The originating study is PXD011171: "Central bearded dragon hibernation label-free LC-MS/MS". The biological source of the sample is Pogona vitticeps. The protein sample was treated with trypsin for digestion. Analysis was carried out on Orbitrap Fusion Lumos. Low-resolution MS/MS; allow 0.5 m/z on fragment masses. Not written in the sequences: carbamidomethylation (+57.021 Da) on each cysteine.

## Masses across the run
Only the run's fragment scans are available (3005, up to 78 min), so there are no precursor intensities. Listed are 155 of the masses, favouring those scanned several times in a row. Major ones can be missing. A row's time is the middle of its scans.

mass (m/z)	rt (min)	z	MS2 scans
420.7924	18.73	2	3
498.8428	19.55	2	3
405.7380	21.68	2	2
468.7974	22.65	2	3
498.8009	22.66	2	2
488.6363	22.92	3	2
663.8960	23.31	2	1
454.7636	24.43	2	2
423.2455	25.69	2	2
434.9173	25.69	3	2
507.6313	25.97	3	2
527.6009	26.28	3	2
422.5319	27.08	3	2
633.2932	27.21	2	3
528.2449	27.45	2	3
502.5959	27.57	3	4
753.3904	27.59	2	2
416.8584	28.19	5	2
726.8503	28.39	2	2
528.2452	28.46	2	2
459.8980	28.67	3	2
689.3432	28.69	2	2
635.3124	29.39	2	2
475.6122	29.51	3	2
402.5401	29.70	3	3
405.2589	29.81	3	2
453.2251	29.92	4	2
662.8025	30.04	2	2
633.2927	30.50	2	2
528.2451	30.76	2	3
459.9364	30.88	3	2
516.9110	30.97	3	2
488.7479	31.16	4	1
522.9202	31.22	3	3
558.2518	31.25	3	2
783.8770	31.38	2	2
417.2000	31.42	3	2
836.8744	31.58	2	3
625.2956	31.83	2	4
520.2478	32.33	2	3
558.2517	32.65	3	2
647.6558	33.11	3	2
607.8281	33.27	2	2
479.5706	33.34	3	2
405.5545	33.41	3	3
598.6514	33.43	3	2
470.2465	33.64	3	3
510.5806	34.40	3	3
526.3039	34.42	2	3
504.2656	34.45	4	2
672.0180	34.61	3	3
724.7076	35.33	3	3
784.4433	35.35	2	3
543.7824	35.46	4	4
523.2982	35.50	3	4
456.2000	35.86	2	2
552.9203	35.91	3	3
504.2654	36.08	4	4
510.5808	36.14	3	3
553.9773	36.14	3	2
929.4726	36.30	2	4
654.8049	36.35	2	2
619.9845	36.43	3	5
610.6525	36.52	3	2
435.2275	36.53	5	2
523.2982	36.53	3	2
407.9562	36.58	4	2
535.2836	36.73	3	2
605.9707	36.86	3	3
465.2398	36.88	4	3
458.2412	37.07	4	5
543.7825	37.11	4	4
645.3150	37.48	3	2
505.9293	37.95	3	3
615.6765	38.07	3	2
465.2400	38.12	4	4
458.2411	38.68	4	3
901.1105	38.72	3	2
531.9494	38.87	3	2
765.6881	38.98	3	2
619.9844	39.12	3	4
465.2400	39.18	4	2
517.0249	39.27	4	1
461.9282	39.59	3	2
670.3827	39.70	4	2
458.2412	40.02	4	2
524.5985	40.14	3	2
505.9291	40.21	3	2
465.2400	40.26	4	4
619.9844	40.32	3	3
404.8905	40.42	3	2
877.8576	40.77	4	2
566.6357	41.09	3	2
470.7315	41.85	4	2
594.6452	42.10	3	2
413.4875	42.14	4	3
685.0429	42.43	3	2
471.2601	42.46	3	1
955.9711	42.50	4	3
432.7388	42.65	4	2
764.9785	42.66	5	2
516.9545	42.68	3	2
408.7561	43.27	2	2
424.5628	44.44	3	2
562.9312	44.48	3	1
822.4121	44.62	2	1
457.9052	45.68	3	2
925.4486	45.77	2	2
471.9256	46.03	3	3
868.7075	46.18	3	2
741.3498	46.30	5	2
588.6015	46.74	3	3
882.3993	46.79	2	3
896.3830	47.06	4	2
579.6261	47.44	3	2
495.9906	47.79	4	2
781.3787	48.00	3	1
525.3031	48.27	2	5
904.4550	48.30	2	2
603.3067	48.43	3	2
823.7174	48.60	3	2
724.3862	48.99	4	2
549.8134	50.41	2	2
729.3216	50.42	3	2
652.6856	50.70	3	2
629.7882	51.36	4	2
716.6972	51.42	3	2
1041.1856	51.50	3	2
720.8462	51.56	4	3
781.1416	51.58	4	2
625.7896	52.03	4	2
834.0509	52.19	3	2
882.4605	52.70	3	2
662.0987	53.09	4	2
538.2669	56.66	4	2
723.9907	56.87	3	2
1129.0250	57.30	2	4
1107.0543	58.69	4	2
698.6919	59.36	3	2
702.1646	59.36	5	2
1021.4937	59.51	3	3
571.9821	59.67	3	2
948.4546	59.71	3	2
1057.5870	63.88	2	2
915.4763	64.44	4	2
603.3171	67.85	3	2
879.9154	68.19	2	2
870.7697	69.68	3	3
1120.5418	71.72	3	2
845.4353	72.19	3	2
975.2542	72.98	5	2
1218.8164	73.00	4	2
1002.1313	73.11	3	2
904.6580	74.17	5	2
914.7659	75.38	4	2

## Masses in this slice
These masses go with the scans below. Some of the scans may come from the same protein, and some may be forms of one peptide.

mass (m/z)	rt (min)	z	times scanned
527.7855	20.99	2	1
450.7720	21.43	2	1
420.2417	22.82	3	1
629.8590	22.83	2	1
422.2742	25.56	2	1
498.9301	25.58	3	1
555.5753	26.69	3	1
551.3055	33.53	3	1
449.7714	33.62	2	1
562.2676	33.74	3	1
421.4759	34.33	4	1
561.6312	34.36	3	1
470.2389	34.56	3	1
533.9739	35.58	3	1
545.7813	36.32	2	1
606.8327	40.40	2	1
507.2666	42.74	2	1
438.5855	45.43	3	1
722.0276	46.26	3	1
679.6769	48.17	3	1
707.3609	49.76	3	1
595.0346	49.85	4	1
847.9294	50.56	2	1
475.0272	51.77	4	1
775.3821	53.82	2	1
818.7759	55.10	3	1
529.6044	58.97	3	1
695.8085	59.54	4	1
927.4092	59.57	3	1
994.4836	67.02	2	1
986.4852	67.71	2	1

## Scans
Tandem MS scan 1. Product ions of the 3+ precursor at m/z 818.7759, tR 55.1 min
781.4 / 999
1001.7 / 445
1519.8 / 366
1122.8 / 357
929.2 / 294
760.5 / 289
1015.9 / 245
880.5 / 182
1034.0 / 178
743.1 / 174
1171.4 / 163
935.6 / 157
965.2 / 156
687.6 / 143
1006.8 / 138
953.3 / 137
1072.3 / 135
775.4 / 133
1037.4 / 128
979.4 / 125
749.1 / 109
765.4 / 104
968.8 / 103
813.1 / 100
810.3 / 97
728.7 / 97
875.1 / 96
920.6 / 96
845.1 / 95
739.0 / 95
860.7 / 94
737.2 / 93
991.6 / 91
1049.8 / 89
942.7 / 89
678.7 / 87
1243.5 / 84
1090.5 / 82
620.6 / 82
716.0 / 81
Possible identities:
- IPTLTAPKIPEGEKVDFDDIQK (0.99)
What each peak is: y21^3 at 781.4, y13 at 1519.8, y20^2 at 1122.8, y13^2 at 760.5, y18^2 at 1015.9, y7 at 880.5, b19^2 at 1034.0, y21^2 at 1171.4, b9 at 935.6, y17^2 at 965.2, y19^2 at 1072.3, y8 at 979.4, y6 at 765.4, precursor-H2O^3 at 813.1, y16-H2O^2 at 920.6, y9-NH3 or b20^2 at 1090.5

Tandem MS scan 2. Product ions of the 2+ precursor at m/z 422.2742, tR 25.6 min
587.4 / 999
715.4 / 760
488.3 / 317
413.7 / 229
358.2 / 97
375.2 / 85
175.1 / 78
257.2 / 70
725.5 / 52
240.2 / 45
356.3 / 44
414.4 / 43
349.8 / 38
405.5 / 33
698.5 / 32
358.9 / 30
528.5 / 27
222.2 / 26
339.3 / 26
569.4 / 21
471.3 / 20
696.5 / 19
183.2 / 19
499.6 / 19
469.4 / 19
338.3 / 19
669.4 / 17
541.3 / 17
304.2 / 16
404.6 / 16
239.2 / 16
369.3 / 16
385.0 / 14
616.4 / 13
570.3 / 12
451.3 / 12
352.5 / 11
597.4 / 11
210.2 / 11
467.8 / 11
Possible identities:
- KKVLAER (0.99)
What each peak is: y5 at 587.4, y6 at 715.4, y4 at 488.3, y3-NH3 or y6^2 at 358.2, y3 at 375.2, y1 at 175.1, b2 at 257.2, b2-NH3 at 240.2, b3 at 356.3, y6-NH3 at 698.5, b3-NH3 at 339.3, y5-H2O at 569.4, y4-NH3 at 471.3

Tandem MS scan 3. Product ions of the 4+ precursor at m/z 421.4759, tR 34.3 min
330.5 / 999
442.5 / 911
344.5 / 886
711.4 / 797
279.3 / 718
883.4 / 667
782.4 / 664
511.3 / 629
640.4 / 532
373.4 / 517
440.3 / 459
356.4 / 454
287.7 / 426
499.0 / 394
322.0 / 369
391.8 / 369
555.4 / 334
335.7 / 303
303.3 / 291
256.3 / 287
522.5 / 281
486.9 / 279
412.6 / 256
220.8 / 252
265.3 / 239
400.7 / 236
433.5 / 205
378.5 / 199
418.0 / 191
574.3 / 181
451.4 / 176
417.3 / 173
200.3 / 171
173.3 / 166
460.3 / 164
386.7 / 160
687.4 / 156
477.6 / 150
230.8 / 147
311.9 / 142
Possible identities:
- HKGHNIITAAEAHQR (0.99)
What each peak is: y8^2 at 442.5, b6^2 at 344.5, y6 at 711.4, y8 at 883.4, y7 at 782.4, y4 at 511.3, y5 at 640.4, y3 at 440.3, y6^2 at 356.4, b5^2 at 287.7, y9^2 at 499.0, y10^2 at 555.4, y2 at 303.3, y4^2 at 256.3, b10^2 at 522.5, b9^2 at 486.9, y3^2 at 220.8, b7^2 at 400.7, y8-H2O^2 at 433.5, b5 at 574.3, b8^2 at 451.4, precursor-H2O^4 at 417.3, b4 at 460.3, b6 at 687.4, b4^2 at 230.8

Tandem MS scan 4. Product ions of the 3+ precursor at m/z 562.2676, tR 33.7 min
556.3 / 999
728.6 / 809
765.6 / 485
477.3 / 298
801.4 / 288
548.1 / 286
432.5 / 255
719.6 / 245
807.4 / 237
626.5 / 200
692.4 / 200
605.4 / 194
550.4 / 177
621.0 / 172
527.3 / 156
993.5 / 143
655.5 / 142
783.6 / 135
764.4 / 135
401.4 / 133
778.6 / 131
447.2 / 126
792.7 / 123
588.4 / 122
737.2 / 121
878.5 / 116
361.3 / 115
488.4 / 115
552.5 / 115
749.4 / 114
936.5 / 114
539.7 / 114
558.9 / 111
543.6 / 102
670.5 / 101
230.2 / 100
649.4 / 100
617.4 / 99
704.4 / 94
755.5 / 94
Possible identities:
- TQSRYLEDSQNTSR (0.99)
What each peak is: precursor-H2O^3 at 556.3, y12^2 at 728.6, y4 at 477.3, y7 at 807.4, y6 at 692.4, y5 at 605.4, b8 at 993.5, y13^2 at 792.7, y5-NH3 at 588.4, b7 at 878.5, b8-H2O^2 at 488.4, b6 at 749.4, y8 at 936.5, b2 at 230.2

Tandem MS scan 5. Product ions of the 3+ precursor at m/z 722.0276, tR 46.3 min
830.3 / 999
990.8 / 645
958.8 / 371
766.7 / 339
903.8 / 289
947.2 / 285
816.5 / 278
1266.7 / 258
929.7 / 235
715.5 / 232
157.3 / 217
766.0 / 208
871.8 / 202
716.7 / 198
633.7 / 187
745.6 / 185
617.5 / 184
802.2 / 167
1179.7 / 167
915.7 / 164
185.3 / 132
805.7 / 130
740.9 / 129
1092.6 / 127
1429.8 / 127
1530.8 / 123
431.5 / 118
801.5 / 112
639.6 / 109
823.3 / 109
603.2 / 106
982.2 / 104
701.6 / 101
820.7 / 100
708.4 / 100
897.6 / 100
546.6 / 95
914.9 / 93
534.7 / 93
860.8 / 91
Possible identities:
- ALSSM(ox)GATYSSYLAKADQKR (0.99)
What each peak is: y15^2 at 830.3, y18^2 at 990.8, y16^2 at 903.8, y17^2 at 947.2, y7 at 816.5, y11 at 1266.7, y8 at 929.7, y12^2 at 715.5, y11^2 at 633.7, y6 at 745.6, y5 at 617.5, y10 at 1179.7, b2 at 185.3, y9 at 1092.6, y12 at 1429.8, y13 at 1530.8, y3 at 431.5, b14-H2O^2 at 701.6, y14^3 at 534.7

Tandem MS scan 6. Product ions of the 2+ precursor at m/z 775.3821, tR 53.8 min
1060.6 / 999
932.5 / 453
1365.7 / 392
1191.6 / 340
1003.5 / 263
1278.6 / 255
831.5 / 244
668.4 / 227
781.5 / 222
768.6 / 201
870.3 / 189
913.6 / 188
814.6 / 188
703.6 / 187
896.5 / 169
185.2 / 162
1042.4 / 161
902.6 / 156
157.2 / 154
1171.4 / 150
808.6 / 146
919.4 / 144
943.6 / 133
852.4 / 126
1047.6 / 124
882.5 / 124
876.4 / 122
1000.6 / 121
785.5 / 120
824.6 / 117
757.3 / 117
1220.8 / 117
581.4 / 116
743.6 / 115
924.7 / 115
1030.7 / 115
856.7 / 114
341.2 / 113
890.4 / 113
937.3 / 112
Possible identities:
- ALSSMGATYSSYLAK (0.99)
What each peak is: y10 at 1060.6, y8 at 932.5, y13 at 1365.7, y11 at 1191.6, y9 at 1003.5, y12 at 1278.6, y7 at 831.5, y6 at 668.4, b2 at 185.2, a2 at 157.2, b9 at 882.5, y5 at 581.4, b4-H2O at 341.2

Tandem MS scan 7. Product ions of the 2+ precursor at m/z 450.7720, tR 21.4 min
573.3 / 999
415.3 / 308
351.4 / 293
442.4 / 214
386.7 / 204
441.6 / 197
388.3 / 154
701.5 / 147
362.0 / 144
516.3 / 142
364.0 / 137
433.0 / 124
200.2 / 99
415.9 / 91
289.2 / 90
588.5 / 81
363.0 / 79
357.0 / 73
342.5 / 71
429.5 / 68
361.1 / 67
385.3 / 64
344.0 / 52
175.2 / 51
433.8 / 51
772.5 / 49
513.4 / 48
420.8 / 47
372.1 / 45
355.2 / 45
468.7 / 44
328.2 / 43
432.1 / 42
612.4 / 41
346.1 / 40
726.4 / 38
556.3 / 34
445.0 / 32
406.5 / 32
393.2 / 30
Possible identities:
- AGAKGKVGGR (0.99)
What each peak is: y6 at 573.3, y9^2 at 415.3, y7^2 at 351.4, y8^2 at 386.7, precursor-H2O^2 at 441.6, y4 at 388.3, y7 at 701.5, y5 at 516.3, b9^2 at 364.0, b3 at 200.2, y3 at 289.2, b5 at 385.3, y1 at 175.2, y8 at 772.5, b6 at 513.4, b4 at 328.2, b7 at 612.4, b9 at 726.4, y6-NH3 at 556.3

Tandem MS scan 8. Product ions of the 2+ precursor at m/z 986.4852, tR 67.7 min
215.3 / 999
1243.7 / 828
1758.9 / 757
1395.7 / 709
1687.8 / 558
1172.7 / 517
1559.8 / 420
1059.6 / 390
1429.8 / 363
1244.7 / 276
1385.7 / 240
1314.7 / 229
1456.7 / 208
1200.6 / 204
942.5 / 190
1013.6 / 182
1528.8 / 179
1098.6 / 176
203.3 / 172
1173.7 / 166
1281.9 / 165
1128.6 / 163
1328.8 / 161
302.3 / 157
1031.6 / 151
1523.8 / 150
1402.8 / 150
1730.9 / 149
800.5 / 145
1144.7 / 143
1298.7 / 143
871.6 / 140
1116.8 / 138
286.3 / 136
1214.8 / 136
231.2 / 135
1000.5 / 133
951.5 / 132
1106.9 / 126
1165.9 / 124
Possible identities:
- MVAAADSLYHLAWEQAPV (0.99)
What each peak is: y2 at 215.3, b12 at 1243.7, y12-H2O at 1395.7, b11 at 1172.7, b10 at 1059.6, b13 at 1429.8, b12 iso1 at 1244.7, y13 at 1528.8, a2 at 203.3, b11 iso1 at 1173.7, b3 at 302.3, a10 at 1031.6, y7 at 800.5, a11 at 1144.7, y16^2 at 871.6, y3 at 286.3, b2 at 231.2

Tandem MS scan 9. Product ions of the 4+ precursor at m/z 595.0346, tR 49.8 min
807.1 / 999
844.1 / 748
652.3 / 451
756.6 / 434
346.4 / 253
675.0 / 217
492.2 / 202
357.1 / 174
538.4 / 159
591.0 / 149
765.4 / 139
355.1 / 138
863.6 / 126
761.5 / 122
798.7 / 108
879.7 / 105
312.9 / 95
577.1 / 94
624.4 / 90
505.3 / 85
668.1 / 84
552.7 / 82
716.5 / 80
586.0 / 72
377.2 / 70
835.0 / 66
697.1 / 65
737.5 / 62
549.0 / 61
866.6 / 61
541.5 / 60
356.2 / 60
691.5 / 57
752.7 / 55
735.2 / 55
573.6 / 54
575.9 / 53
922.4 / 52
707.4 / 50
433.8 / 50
Possible identities:
- SRGFGFITYCRPEDAKDAMR (0.99)
What each peak is: y13^2 at 807.1, b14^2 at 844.1, b6 at 652.3, y12^2 at 756.6, y6^2 at 346.4, y11^2 at 675.0, y4 at 492.2, y13^3 at 538.4, b7 at 765.4, y14^2 at 863.6, b15^2 at 879.7, b5 at 505.3, y3 at 377.2, b14-H2O^2 at 835.0, b8 at 866.6, b8^2 at 433.8

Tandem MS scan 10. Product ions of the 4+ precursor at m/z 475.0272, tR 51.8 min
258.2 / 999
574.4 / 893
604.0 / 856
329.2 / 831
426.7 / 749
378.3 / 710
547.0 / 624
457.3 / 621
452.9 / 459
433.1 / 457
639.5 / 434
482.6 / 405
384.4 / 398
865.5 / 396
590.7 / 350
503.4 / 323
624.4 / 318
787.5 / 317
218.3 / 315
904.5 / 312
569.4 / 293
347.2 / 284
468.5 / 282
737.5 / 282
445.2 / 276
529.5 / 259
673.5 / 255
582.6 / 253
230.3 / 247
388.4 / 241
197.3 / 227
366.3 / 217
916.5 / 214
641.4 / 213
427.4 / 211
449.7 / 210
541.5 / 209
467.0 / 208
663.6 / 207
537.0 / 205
Possible identities:
- QISVRGLAGVENVADLKK (0.99)
What each peak is: y5 at 574.4, b3 at 329.2, y17^3 at 590.7, y4 at 503.4, y7 at 787.5, b7-NH3 at 737.5, y6 at 673.5, y3 at 388.4, y8 at 916.5, b6 at 641.4, y10^2 at 537.0

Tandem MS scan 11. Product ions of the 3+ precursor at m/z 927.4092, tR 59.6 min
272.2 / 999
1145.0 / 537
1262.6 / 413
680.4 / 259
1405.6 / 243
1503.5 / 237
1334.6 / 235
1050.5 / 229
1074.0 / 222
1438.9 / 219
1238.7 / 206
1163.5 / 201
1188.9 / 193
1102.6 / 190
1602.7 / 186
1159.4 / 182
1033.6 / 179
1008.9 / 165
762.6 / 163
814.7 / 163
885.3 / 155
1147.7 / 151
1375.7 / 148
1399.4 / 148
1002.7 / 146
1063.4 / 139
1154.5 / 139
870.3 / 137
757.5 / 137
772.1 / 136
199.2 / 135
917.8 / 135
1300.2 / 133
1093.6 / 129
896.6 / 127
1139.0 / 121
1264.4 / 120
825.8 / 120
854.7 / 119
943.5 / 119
Possible identities:
- AMFHGGDSDSTGVIAACCWGLAHGFR (0.90)
What each peak is: b5^2 at 272.2, b13 at 1262.6, y12 at 1405.6, y11 at 1334.6, b12 at 1163.5, y22^2 at 1147.7, b14 at 1375.7, y7 at 757.5, y8 at 943.5

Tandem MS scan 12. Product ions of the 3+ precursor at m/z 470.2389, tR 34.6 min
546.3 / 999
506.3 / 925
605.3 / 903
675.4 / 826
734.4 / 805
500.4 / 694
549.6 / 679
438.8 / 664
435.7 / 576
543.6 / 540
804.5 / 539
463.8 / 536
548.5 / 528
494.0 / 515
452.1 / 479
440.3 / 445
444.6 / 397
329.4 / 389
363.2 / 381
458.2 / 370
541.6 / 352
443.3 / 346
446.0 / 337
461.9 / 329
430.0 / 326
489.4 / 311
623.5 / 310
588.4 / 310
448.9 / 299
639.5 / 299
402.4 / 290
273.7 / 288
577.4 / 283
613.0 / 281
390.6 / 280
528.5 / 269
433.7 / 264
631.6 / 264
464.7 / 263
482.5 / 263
Possible identities:
- RMSMVEEGSVKR (0.99)
What each peak is: y5 at 546.3, b4 at 506.3, b5 at 605.3, y6 at 675.4, b6 at 734.4, y7 at 804.5, y4 at 489.4, y3 at 402.4, y5^2 at 273.7, a5 at 577.4

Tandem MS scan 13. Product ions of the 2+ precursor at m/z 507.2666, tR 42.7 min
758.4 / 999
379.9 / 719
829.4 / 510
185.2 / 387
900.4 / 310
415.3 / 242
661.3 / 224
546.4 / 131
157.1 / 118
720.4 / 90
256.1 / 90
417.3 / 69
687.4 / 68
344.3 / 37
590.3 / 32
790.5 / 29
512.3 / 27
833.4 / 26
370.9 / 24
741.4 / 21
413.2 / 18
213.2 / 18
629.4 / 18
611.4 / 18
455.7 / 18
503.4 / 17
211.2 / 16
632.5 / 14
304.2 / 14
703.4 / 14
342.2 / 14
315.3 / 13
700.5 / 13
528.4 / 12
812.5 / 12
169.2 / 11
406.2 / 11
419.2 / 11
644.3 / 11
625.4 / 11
Possible identities:
- LAAPDELRE (0.99)
What each peak is: y6 at 758.4, y6^2 at 379.9, y7 at 829.4, b2 at 185.2, y8 at 900.4, y7^2 at 415.3, y5 at 661.3, y4 at 546.4, a2 at 157.1, b3 at 256.1, y3 at 417.3, y6-H2O^2 at 370.9, y6-NH3 at 741.4, y2 at 304.2

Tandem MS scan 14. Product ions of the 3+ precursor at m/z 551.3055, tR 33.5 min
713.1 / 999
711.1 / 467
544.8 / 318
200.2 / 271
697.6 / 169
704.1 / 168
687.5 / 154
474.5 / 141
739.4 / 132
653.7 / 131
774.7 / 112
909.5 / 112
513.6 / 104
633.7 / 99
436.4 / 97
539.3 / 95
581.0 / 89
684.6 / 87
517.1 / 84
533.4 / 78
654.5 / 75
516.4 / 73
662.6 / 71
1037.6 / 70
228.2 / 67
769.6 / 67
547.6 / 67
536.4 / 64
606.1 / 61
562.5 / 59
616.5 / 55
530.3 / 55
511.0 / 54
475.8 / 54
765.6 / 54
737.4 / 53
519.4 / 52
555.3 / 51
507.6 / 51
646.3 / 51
Possible identities:
- NIGTTKKGIGPTYSSK (0.90)
What each peak is: y14^2 at 713.1, a2 at 200.2, y14-H2O^2 at 704.1, y7 at 739.4, y9 at 909.5, y15^3 at 513.6, y12^2 at 633.7, y13^2 at 684.6, y10 at 1037.6, b2 at 228.2, y15^2 at 769.6, y10^2 at 519.4

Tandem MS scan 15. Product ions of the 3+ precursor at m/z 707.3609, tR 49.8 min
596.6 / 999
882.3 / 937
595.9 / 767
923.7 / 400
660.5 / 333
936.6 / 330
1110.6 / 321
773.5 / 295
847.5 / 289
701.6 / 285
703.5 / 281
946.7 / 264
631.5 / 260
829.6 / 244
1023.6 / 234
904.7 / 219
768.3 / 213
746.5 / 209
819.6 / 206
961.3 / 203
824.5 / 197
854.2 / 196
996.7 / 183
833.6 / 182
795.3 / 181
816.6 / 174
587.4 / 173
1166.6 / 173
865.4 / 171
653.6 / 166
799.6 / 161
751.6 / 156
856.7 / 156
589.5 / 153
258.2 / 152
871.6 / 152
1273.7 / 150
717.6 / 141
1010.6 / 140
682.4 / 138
Possible identities:
- KALSSMGATYSSYLAKADQK (0.99)
What each peak is: b18^2 at 923.7, y6 at 660.5, y8 at 936.6, y10 at 1110.6, y7 at 773.5, b9 at 847.5, precursor-H2O^3 at 701.6, b9-H2O at 829.6, y9 at 1023.6, y17^2 at 904.7, b8 at 746.5, y18^2 at 961.3, y19^2 at 996.7, b12-H2O at 1166.6, y5 at 589.5, y2-NH3 at 258.2, y11 at 1273.7, b10 at 1010.6

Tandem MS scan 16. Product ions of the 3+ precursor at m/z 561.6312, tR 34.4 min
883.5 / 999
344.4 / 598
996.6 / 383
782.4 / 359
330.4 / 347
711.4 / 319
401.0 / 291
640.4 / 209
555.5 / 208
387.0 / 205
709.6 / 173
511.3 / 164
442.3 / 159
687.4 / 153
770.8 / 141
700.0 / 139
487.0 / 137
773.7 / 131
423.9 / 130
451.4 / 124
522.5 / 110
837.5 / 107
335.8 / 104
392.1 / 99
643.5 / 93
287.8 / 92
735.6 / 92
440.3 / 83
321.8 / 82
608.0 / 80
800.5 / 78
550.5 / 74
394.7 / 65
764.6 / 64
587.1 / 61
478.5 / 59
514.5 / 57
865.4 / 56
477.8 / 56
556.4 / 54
The same neutral mass as scan 3, in a different charge state and at about the same time. Recurring here: scan 3's b10^2, y3, y4, y5, y6, y7, y8 and y10^2.
Possible identities:
- HKGHNIITAAEAHQR (0.99)
What each peak is: y8 at 883.5, b6^2 at 344.4, y9 at 996.6, y7 at 782.4, y6 at 711.4, b7^2 at 401.0, y5 at 640.4, y10^2 at 555.5, y13^2 at 709.6, y4 at 511.3, b6 at 687.4, b9^2 at 487.0, y14^2 at 773.7, b8^2 at 451.4, b10^2 at 522.5, b5^2 at 287.8, y3 at 440.3, b7 at 800.5, y14-H2O^2 at 764.6, b11^2 at 587.1, y8-H2O at 865.4, b9-H2O^2 at 477.8

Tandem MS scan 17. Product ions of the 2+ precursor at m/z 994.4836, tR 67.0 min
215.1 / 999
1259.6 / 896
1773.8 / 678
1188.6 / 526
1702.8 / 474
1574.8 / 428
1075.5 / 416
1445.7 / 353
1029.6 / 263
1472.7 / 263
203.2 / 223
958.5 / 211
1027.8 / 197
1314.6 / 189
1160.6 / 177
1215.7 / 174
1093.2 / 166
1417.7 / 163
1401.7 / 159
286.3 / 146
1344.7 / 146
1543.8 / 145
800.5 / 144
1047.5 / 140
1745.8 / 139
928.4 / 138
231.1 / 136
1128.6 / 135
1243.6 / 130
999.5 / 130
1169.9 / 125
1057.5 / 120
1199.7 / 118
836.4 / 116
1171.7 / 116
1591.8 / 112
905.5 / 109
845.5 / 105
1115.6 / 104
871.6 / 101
Compared with scan 8, this peptide measures about 16.00 Da heavier. The peaks in common include that scan's y2, y3, y7 and y16^2. Moved by the same mass: scan 8's b10 to 1075.5, b11 to 1188.6, b12 to 1259.6, b13 to 1445.7.
Possible identities:
- M(ox)VAAADSLYHLAWEQAPV (0.85)
- MVAAADSLYH(ox)LAWEQAPV (0.10)
Same sequence; the site is what is uncertain.
What each peak is, assuming the first: y2 at 215.1, b12 at 1259.6, b16 at 1773.8, b11 at 1188.6, b15 at 1702.8, b14 at 1574.8, b10 at 1075.5, b13 at 1445.7, a11 at 1160.6, a13 at 1417.7, y3 at 286.3, y7 at 800.5, a10 at 1047.5, a16 at 1745.8, b10-H2O at 1057.5, y16^2 at 871.6

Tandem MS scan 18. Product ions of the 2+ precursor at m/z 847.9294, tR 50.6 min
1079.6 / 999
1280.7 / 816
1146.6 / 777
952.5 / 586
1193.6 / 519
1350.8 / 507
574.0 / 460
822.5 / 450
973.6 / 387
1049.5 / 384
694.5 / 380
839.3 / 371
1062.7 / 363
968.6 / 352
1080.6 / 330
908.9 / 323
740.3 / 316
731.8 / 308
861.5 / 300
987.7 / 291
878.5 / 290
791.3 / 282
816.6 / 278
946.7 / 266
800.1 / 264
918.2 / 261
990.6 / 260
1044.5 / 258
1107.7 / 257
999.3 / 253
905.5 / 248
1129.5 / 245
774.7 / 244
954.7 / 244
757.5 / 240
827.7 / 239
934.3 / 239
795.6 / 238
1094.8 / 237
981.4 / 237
Possible identities:
- SEQASIQEKFFQPR (0.90)
What each peak is: y8 at 1079.6, y11 at 1350.8, y6 at 822.5, y5 at 694.5, precursor-H2O^2 at 839.3, y8 iso1 at 1080.6, y12^2 at 740.3, y13-H2O^2 at 795.6

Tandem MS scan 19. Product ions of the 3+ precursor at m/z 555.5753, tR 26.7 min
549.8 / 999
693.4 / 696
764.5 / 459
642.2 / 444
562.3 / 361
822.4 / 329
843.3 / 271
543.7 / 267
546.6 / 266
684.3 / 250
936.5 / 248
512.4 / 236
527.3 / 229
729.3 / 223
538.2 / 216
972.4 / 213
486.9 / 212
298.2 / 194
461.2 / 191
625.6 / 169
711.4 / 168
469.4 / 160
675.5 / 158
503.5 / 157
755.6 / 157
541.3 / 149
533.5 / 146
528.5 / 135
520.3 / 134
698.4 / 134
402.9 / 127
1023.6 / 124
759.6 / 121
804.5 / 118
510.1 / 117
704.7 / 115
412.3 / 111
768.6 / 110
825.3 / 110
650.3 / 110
Possible identities:
- HCTQDSNEMTRTGK (0.99)
What each peak is: precursor-H2O^3 at 549.8, y6 at 693.4, y13^2 at 764.5, b5 at 642.2, y5 at 562.3, y7 at 822.4, b7 at 843.3, y12^2 at 684.3, y8 at 936.5, y9^2 at 512.4, b4 at 527.3, b6 at 729.3, b8 at 972.4, b8^2 at 486.9, b2 at 298.2, y4 at 461.2, y9 at 1023.6, b7-H2O at 825.3

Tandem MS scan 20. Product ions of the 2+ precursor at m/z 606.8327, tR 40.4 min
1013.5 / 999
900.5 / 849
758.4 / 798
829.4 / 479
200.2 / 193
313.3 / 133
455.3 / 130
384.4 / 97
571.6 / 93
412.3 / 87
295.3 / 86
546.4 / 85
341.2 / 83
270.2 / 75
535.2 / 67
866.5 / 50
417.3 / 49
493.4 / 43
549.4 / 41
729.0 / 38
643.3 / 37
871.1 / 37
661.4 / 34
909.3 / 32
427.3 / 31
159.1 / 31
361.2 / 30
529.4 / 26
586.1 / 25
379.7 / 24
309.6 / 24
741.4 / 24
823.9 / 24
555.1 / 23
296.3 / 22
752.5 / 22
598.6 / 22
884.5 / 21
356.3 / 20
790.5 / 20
Against scan 13, the neutral mass is about 199.13 Da heavier. Shared peaks include that scan's y3, y4, y5, y6, y6^2, y7 and y8. Moved by the same mass: that scan's b2 to 384.4 (b4 here), b3 to 455.3 (b5 here).
Possible identities:
- AKLAAPDELRE (0.99)
What each peak is: y9 at 1013.5, y8 at 900.5, y6 at 758.4, y7 at 829.4, b2 at 200.2, b3 at 313.3, b5 at 455.3, b4 at 384.4, y10^2 at 571.6, b3-H2O at 295.3, y4 at 546.4, y3 at 417.3, y5-H2O at 643.3, y5 at 661.4, a5 at 427.3, y4-NH3 at 529.4, y6^2 at 379.7, y6-NH3 at 741.4, a4 at 356.3

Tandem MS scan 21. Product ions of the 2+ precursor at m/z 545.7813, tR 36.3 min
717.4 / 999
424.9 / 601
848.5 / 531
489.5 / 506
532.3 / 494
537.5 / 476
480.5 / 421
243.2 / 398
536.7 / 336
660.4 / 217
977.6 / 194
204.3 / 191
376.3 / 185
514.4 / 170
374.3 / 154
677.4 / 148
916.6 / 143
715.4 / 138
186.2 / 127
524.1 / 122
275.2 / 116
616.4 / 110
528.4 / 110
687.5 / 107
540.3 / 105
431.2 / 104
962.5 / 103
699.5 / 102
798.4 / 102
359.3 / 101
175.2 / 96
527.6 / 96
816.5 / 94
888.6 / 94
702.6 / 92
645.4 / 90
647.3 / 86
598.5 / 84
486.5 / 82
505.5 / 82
Possible identities:
- (ac)-AEMGKGVTAGK (0.99)
What each peak is: y8 at 717.4, y9^2 at 424.9, y9 at 848.5, y10^2 at 489.5, y6 at 532.3, y10-H2O^2 at 480.5, b2 at 243.2, precursor-H2O^2 at 536.7, y7 at 660.4, y10 at 977.6, y2 at 204.3, y4 at 376.3, y6-H2O at 514.4, b3 at 374.3, b7 at 715.4, y2-H2O at 186.2, y3 at 275.2, b6 at 616.4, b4 at 431.2, b8-H2O at 798.4, y8^2 or y4-NH3 at 359.3, b8 at 816.5

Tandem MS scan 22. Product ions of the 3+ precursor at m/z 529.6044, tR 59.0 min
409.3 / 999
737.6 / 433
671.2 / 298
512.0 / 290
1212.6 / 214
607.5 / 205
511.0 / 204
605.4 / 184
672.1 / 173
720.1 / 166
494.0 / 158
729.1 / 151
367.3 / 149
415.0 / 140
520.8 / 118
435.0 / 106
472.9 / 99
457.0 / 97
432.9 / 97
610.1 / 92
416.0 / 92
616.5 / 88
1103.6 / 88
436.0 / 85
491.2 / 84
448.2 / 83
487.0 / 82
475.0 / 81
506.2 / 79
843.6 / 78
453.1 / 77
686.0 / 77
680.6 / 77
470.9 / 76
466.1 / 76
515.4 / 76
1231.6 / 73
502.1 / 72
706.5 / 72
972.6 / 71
Possible identities:
- INQQMEHLVEAFK (0.99)
What each peak is: y12^2 at 737.6, y10-H2O^2 at 607.5, y10^2 at 616.5, y9 at 1103.6, y8^2 at 487.0, y7 at 843.6, y11^2 at 680.6, b4-H2O at 466.1, y10 at 1231.6, y6 at 706.5, y8 at 972.6

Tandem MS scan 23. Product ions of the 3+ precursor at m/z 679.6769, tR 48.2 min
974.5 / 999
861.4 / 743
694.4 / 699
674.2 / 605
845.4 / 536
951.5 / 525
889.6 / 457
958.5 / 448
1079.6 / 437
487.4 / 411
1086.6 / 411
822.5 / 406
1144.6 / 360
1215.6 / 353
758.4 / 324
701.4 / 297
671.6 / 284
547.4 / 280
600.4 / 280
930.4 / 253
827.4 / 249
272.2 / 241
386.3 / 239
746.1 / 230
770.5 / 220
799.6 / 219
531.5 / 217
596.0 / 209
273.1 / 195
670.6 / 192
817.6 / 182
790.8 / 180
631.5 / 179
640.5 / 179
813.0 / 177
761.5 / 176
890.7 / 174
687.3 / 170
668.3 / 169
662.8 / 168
Compared with scan 18, the neutral mass is about 342.16 Da heavier. Recurring here: that scan's y5, y6 and y8.
Possible identities:
- GERSEQASIQEKFFQPR (0.99)
What each peak is: y5 at 694.4, b8 at 845.4, y7 at 951.5, b9 at 958.5, y8 at 1079.6, b10 at 1086.6, y6 at 822.5, b11 at 1215.6, b7 at 758.4, y4 at 547.4, b8-H2O at 827.4, y2 at 272.2, b13^2 at 746.1, y8-H2O^2 at 531.5, y10-H2O^2 at 631.5, y10^2 at 640.5, b6 at 687.3

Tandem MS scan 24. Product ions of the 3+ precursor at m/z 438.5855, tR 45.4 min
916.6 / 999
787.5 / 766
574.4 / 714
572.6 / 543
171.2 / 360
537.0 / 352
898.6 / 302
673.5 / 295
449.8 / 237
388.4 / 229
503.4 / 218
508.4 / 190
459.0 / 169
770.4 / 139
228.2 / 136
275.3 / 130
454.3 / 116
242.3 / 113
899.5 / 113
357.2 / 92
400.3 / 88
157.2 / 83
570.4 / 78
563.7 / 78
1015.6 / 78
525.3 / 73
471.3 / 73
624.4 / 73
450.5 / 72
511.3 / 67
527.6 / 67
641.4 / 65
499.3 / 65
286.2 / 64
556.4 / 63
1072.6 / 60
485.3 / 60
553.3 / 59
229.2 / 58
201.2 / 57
Against scan 10, the neutral mass is about 583.35 Da lighter. Recurring here: scan 10's y3, y4, y5, y6, y7, y8 and y10^2.
Possible identities:
- GLAGVENVADLKK (0.99)
What each peak is: y8 at 916.6, y7 at 787.5, y5 at 574.4, y11^2 at 572.6, b2 at 171.2, y10^2 at 537.0, y6 at 673.5, y8-H2O^2 at 449.8, y3 at 388.4, y4 at 503.4, y9^2 at 508.4, y8^2 at 459.0, y7-NH3 at 770.4, y2 at 275.3, b3 at 242.3, y9 at 1015.6, b7-NH3 at 624.4, b11-H2O^2 at 511.3, b7 at 641.4, y5-H2O at 556.4, y10 at 1072.6, y4-H2O at 485.3

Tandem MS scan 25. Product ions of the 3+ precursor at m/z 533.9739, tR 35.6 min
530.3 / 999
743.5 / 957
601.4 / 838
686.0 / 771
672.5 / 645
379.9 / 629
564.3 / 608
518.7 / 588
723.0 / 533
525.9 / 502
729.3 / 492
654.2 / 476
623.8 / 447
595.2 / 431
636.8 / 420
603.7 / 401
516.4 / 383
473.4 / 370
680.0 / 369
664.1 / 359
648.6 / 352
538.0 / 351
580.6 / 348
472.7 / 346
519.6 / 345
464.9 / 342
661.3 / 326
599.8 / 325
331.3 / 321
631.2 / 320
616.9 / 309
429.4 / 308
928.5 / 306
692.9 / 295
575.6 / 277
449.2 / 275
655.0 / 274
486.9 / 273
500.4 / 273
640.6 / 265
Possible identities:
- ALHQNPPVAAAGGLKR (0.99)
What each peak is: y5 at 530.3, y8 at 743.5, y6 at 601.4, y7 at 672.5, b7^2 at 379.9, b5 or b12^2 at 564.3, y11^2 at 518.7, y4 at 473.4, b9^2 at 464.9, b6 at 661.3, b6^2 at 331.3, b8^2 at 429.4, b9 at 928.5, y12^2 at 575.6, b10^2 at 500.4

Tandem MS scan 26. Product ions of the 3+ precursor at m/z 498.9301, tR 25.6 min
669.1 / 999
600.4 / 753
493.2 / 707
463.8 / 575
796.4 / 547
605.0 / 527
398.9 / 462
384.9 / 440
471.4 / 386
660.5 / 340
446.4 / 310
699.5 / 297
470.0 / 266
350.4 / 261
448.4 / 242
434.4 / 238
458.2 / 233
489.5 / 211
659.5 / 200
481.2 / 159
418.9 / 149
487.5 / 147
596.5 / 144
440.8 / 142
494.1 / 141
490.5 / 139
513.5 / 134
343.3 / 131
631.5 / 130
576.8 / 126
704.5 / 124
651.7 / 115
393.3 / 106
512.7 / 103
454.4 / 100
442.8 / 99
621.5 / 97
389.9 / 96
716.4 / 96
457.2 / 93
Possible identities:
- SAQSREHVEKAPR (0.99)
What each peak is: y11^2 at 669.1, y5 at 600.4, precursor-H2O^3 at 493.2, b7 at 796.4, y10^2 at 605.0, b7^2 at 398.9, b10^3 at 384.9, y4 at 471.4, y11^3 at 446.4, y6 at 699.5, y6^2 at 350.4, b8^2 at 448.4, y7^2 at 418.9, y3 at 343.3, b10^2 at 576.8, y12^2 at 704.5, b9^2 at 512.7, b7-H2O^2 at 389.9

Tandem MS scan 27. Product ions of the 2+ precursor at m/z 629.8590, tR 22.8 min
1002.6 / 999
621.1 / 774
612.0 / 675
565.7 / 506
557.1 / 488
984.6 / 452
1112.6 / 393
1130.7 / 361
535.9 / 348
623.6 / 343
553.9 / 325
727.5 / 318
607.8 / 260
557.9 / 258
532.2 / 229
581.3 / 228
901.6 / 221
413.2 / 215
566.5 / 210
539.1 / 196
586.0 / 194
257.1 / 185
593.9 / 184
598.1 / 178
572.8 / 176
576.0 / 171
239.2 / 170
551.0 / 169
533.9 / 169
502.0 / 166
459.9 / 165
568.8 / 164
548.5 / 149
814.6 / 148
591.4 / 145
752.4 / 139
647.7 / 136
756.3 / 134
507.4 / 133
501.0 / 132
Possible identities:
- KQTSSPKQVQK (0.99)
What each peak is: y9 at 1002.6, precursor-H2O^2 at 621.1, y10^2 at 565.7, b10^2 or y10-H2O^2 at 557.1, b9 at 984.6, b10 at 1112.6, y10 at 1130.7, y6 at 727.5, b5 at 532.2, y8 at 901.6, b2 at 257.1, b2-H2O at 239.2, y9^2 at 502.0, y7 at 814.6

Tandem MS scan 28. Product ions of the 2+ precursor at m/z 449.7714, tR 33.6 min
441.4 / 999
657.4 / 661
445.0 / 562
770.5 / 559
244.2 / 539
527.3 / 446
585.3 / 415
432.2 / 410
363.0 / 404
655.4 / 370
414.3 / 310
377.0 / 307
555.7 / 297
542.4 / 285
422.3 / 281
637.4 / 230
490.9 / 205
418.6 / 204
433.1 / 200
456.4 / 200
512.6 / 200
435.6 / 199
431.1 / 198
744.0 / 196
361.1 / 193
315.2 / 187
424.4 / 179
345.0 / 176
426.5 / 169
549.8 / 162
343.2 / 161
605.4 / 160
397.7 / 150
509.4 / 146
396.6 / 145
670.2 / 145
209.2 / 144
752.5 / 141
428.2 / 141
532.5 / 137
Possible identities:
- QLDGLPKK (0.90)
What each peak is: y6 at 657.4, y7 at 770.5, b5 at 527.3, b4 at 414.3, b7^2 or y7-H2O^2 at 377.0, y5 at 542.4, b5-H2O at 509.4, b7 or y7-H2O at 752.5

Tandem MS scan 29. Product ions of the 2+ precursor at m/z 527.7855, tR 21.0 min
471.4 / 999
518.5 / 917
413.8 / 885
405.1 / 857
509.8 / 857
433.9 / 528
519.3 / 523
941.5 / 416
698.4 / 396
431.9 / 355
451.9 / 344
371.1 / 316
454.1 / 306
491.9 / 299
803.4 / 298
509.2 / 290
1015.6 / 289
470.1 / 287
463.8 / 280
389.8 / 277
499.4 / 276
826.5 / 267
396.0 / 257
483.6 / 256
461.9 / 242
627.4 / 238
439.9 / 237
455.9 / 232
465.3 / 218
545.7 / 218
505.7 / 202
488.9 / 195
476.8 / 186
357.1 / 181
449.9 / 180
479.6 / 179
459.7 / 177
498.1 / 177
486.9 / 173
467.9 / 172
Possible identities:
- IDQAQKHSK (0.99)
What each peak is: y8^2 at 471.4, precursor-H2O^2 at 518.5, y7^2 at 413.8, y8 at 941.5, y6 at 698.4, y3 at 371.1, b7-H2O at 803.4, y4 at 499.4, y7 at 826.5, y5 at 627.4, b3 at 357.1

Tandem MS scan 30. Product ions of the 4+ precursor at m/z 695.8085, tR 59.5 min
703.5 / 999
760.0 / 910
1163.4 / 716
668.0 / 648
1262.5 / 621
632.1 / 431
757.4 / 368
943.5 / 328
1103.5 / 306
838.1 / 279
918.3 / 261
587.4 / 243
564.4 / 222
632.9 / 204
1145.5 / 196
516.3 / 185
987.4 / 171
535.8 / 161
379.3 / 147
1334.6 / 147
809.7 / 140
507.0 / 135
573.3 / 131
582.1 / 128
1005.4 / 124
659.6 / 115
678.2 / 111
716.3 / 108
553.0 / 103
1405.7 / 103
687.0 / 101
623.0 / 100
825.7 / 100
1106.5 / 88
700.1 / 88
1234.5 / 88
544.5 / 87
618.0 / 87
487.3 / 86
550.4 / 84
Same neutral mass as scan 11, at another charge and at about the same time. Shared peaks include that scan's b12, b13, y7, y8, y11 and y12.
Possible identities:
- AMFHGGDSDSTGVIAACCWGLAHGFR (0.99)
What each peak is: y12^2 at 703.5, y13^2 at 760.0, b12 at 1163.4, y11^2 at 668.0, b13 at 1262.5, b13^2 at 632.1, y7 at 757.4, y8 at 943.5, y9 at 1103.5, y15^2 at 838.1, b9 at 918.3, y5 at 587.4, b12-H2O at 1145.5, y4 at 516.3, b10-H2O at 987.4, y3 at 379.3, y11 at 1334.6, y14^2 at 809.7, y13^3 at 507.0, a6 or b12-H2O^2 at 573.3, b10 at 1005.4, b7 at 716.3, y12 at 1405.7, b13-H2O^2 at 623.0, b11 at 1106.5, b4 at 487.3

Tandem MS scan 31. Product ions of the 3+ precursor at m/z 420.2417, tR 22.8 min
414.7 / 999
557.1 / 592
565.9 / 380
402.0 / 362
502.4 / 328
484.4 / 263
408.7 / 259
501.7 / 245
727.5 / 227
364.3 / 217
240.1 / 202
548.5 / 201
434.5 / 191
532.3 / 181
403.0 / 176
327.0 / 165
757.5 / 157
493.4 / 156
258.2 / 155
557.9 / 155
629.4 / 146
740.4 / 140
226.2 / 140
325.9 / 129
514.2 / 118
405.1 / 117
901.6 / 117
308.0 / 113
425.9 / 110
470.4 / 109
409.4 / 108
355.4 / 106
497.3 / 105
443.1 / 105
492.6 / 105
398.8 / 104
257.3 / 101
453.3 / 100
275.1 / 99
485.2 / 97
Same neutral mass as scan 27, at another charge and at about the same time. Recurring here: that scan's b5, y6, y8 and y10^2.
Possible identities:
- KQTSSPKQVQK (0.99)
What each peak is: b10^2 at 557.1, y10^2 at 565.9, y4 at 502.4, y6 at 727.5, y6^2 at 364.3, b2-NH3 at 240.1, b8-H2O^2 at 434.5, b5 at 532.3, b7 at 757.5, b6 at 629.4, y8 at 901.6, b2 or y2-H2O at 257.3, y2 at 275.1

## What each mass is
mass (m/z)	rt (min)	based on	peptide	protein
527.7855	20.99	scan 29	IDQAQKHSK	TNNT3
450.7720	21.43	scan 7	AGAKGKVGGR	TNNT3
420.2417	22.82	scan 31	KQTSSPKQVQK	MYOT
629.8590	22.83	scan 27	KQTSSPKQVQK	MYOT
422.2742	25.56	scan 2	KKVLAER	TNNT3
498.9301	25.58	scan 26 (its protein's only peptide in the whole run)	SAQSREHVEKAPR	ZNF622 (rests on one peptide)
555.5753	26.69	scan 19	HCTQDSNEMTRTGK	PPP1R3A
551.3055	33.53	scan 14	NIGTTKKGIGPTYSSK	ADSSL1
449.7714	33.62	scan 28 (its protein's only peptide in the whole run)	QLDGLPKK	CFAP107 (rests on one peptide)
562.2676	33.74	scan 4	TQSRYLEDSQNTSR	PPP1R3A
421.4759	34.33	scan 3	HKGHNIITAAEAHQR	TRIM72
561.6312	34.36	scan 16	HKGHNIITAAEAHQR	TRIM72
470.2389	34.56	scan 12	RMSMVEEGSVKR	PYGM
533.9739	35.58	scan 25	ALHQNPPVAAAGGLKR	ADSSL1
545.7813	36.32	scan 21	(ac)-AEMGKGVTAGK	BIN1
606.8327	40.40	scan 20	AKLAAPDELRE	PYGM
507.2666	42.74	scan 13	LAAPDELRE	PYGM
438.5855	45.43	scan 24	GLAGVENVADLKK	PYGM
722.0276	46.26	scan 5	ALSSM(ox)GATYSSYLAKADQKR	TNNT3
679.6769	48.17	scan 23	GERSEQASIQEKFFQPR	MYOT
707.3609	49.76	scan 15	KALSSMGATYSSYLAKADQK	TNNT3
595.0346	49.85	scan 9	SRGFGFITYCRPEDAKDAMR	Cold-inducible RNA-binding protein-like (A0A6J0U042)
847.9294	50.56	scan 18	SEQASIQEKFFQPR	MYOT
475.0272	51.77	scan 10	QISVRGLAGVENVADLKK	PYGM
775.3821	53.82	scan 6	ALSSMGATYSSYLAK	TNNT3
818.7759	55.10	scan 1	IPTLTAPKIPEGEKVDFDDIQK	TNNT3
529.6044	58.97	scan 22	INQQMEHLVEAFK	TRIM72
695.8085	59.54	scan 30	AMFHGGDSDSTGVIAACCWGLAHGFR	ADP-ribosylhydrolase ARH1-like isoform X1 (A0A6J0TQX5)
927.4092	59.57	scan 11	AMFHGGDSDSTGVIAACCWGLAHGFR	ADP-ribosylhydrolase ARH1-like isoform X1 (A0A6J0TQX5)
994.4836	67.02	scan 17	M(ox)VAAADSLYHLAWEQAPV (site uncertain)	ADP-ribosylhydrolase ARH1-like isoform X1 (A0A6J0TQX5)
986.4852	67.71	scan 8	MVAAADSLYHLAWEQAPV	ADP-ribosylhydrolase ARH1-like isoform X1 (A0A6J0TQX5)

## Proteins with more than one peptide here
- Scans 1, 2, 5, 6, 7, 15 and 29: 7 peptides of Troponin T, fast skeletal muscle (TNNT3, A0ABM5FL80). These scans cover residues 23-44, 128-148, 159-165, 218-226 and 228-237 of its 239 residues.
- Scans 3, 16 and 22: 2 peptides of Tripartite motif-containing protein 72 (TRIM72, A0A6J0UQD9). These scans cover residues 70-82 and 117-131 of its 478 residues.
- Scans 4 and 19: 2 peptides of Protein phosphatase 1 regulatory subunit 3A (PPP1R3A, A0A6J0TEA7). These scans cover residues 637-650 and 709-722 of its 1264 residues.
- Scans 8, 11, 17 and 30: 2 peptides of ADP-ribosylhydrolase ARH1-like isoform X1 (LOC110078575, A0A6J0TQX5). These scans cover residues 304-329 and 345-362 of its 362 residues.
- Scans 10, 12, 13, 20 and 24: 5 peptides of Alpha-1,4 glucan phosphorylase (PYGM, A0A6J0UG01). These scans cover residues 13-30, 428-439 and 833-843 of its 843 residues.
- Scans 14 and 25: 2 peptides of Adenylosuccinate synthetase isozyme 1 (ADSSL1, A0A6J0VCD9). These scans cover residues 22-37 and 173-188 of its 471 residues.
- Scans 18, 23, 27 and 31: 3 peptides of Myotilin isoform X1 (MYOT, A0ABM5FLE2). These scans cover residues 273-283 and 374-390 of its 638 residues.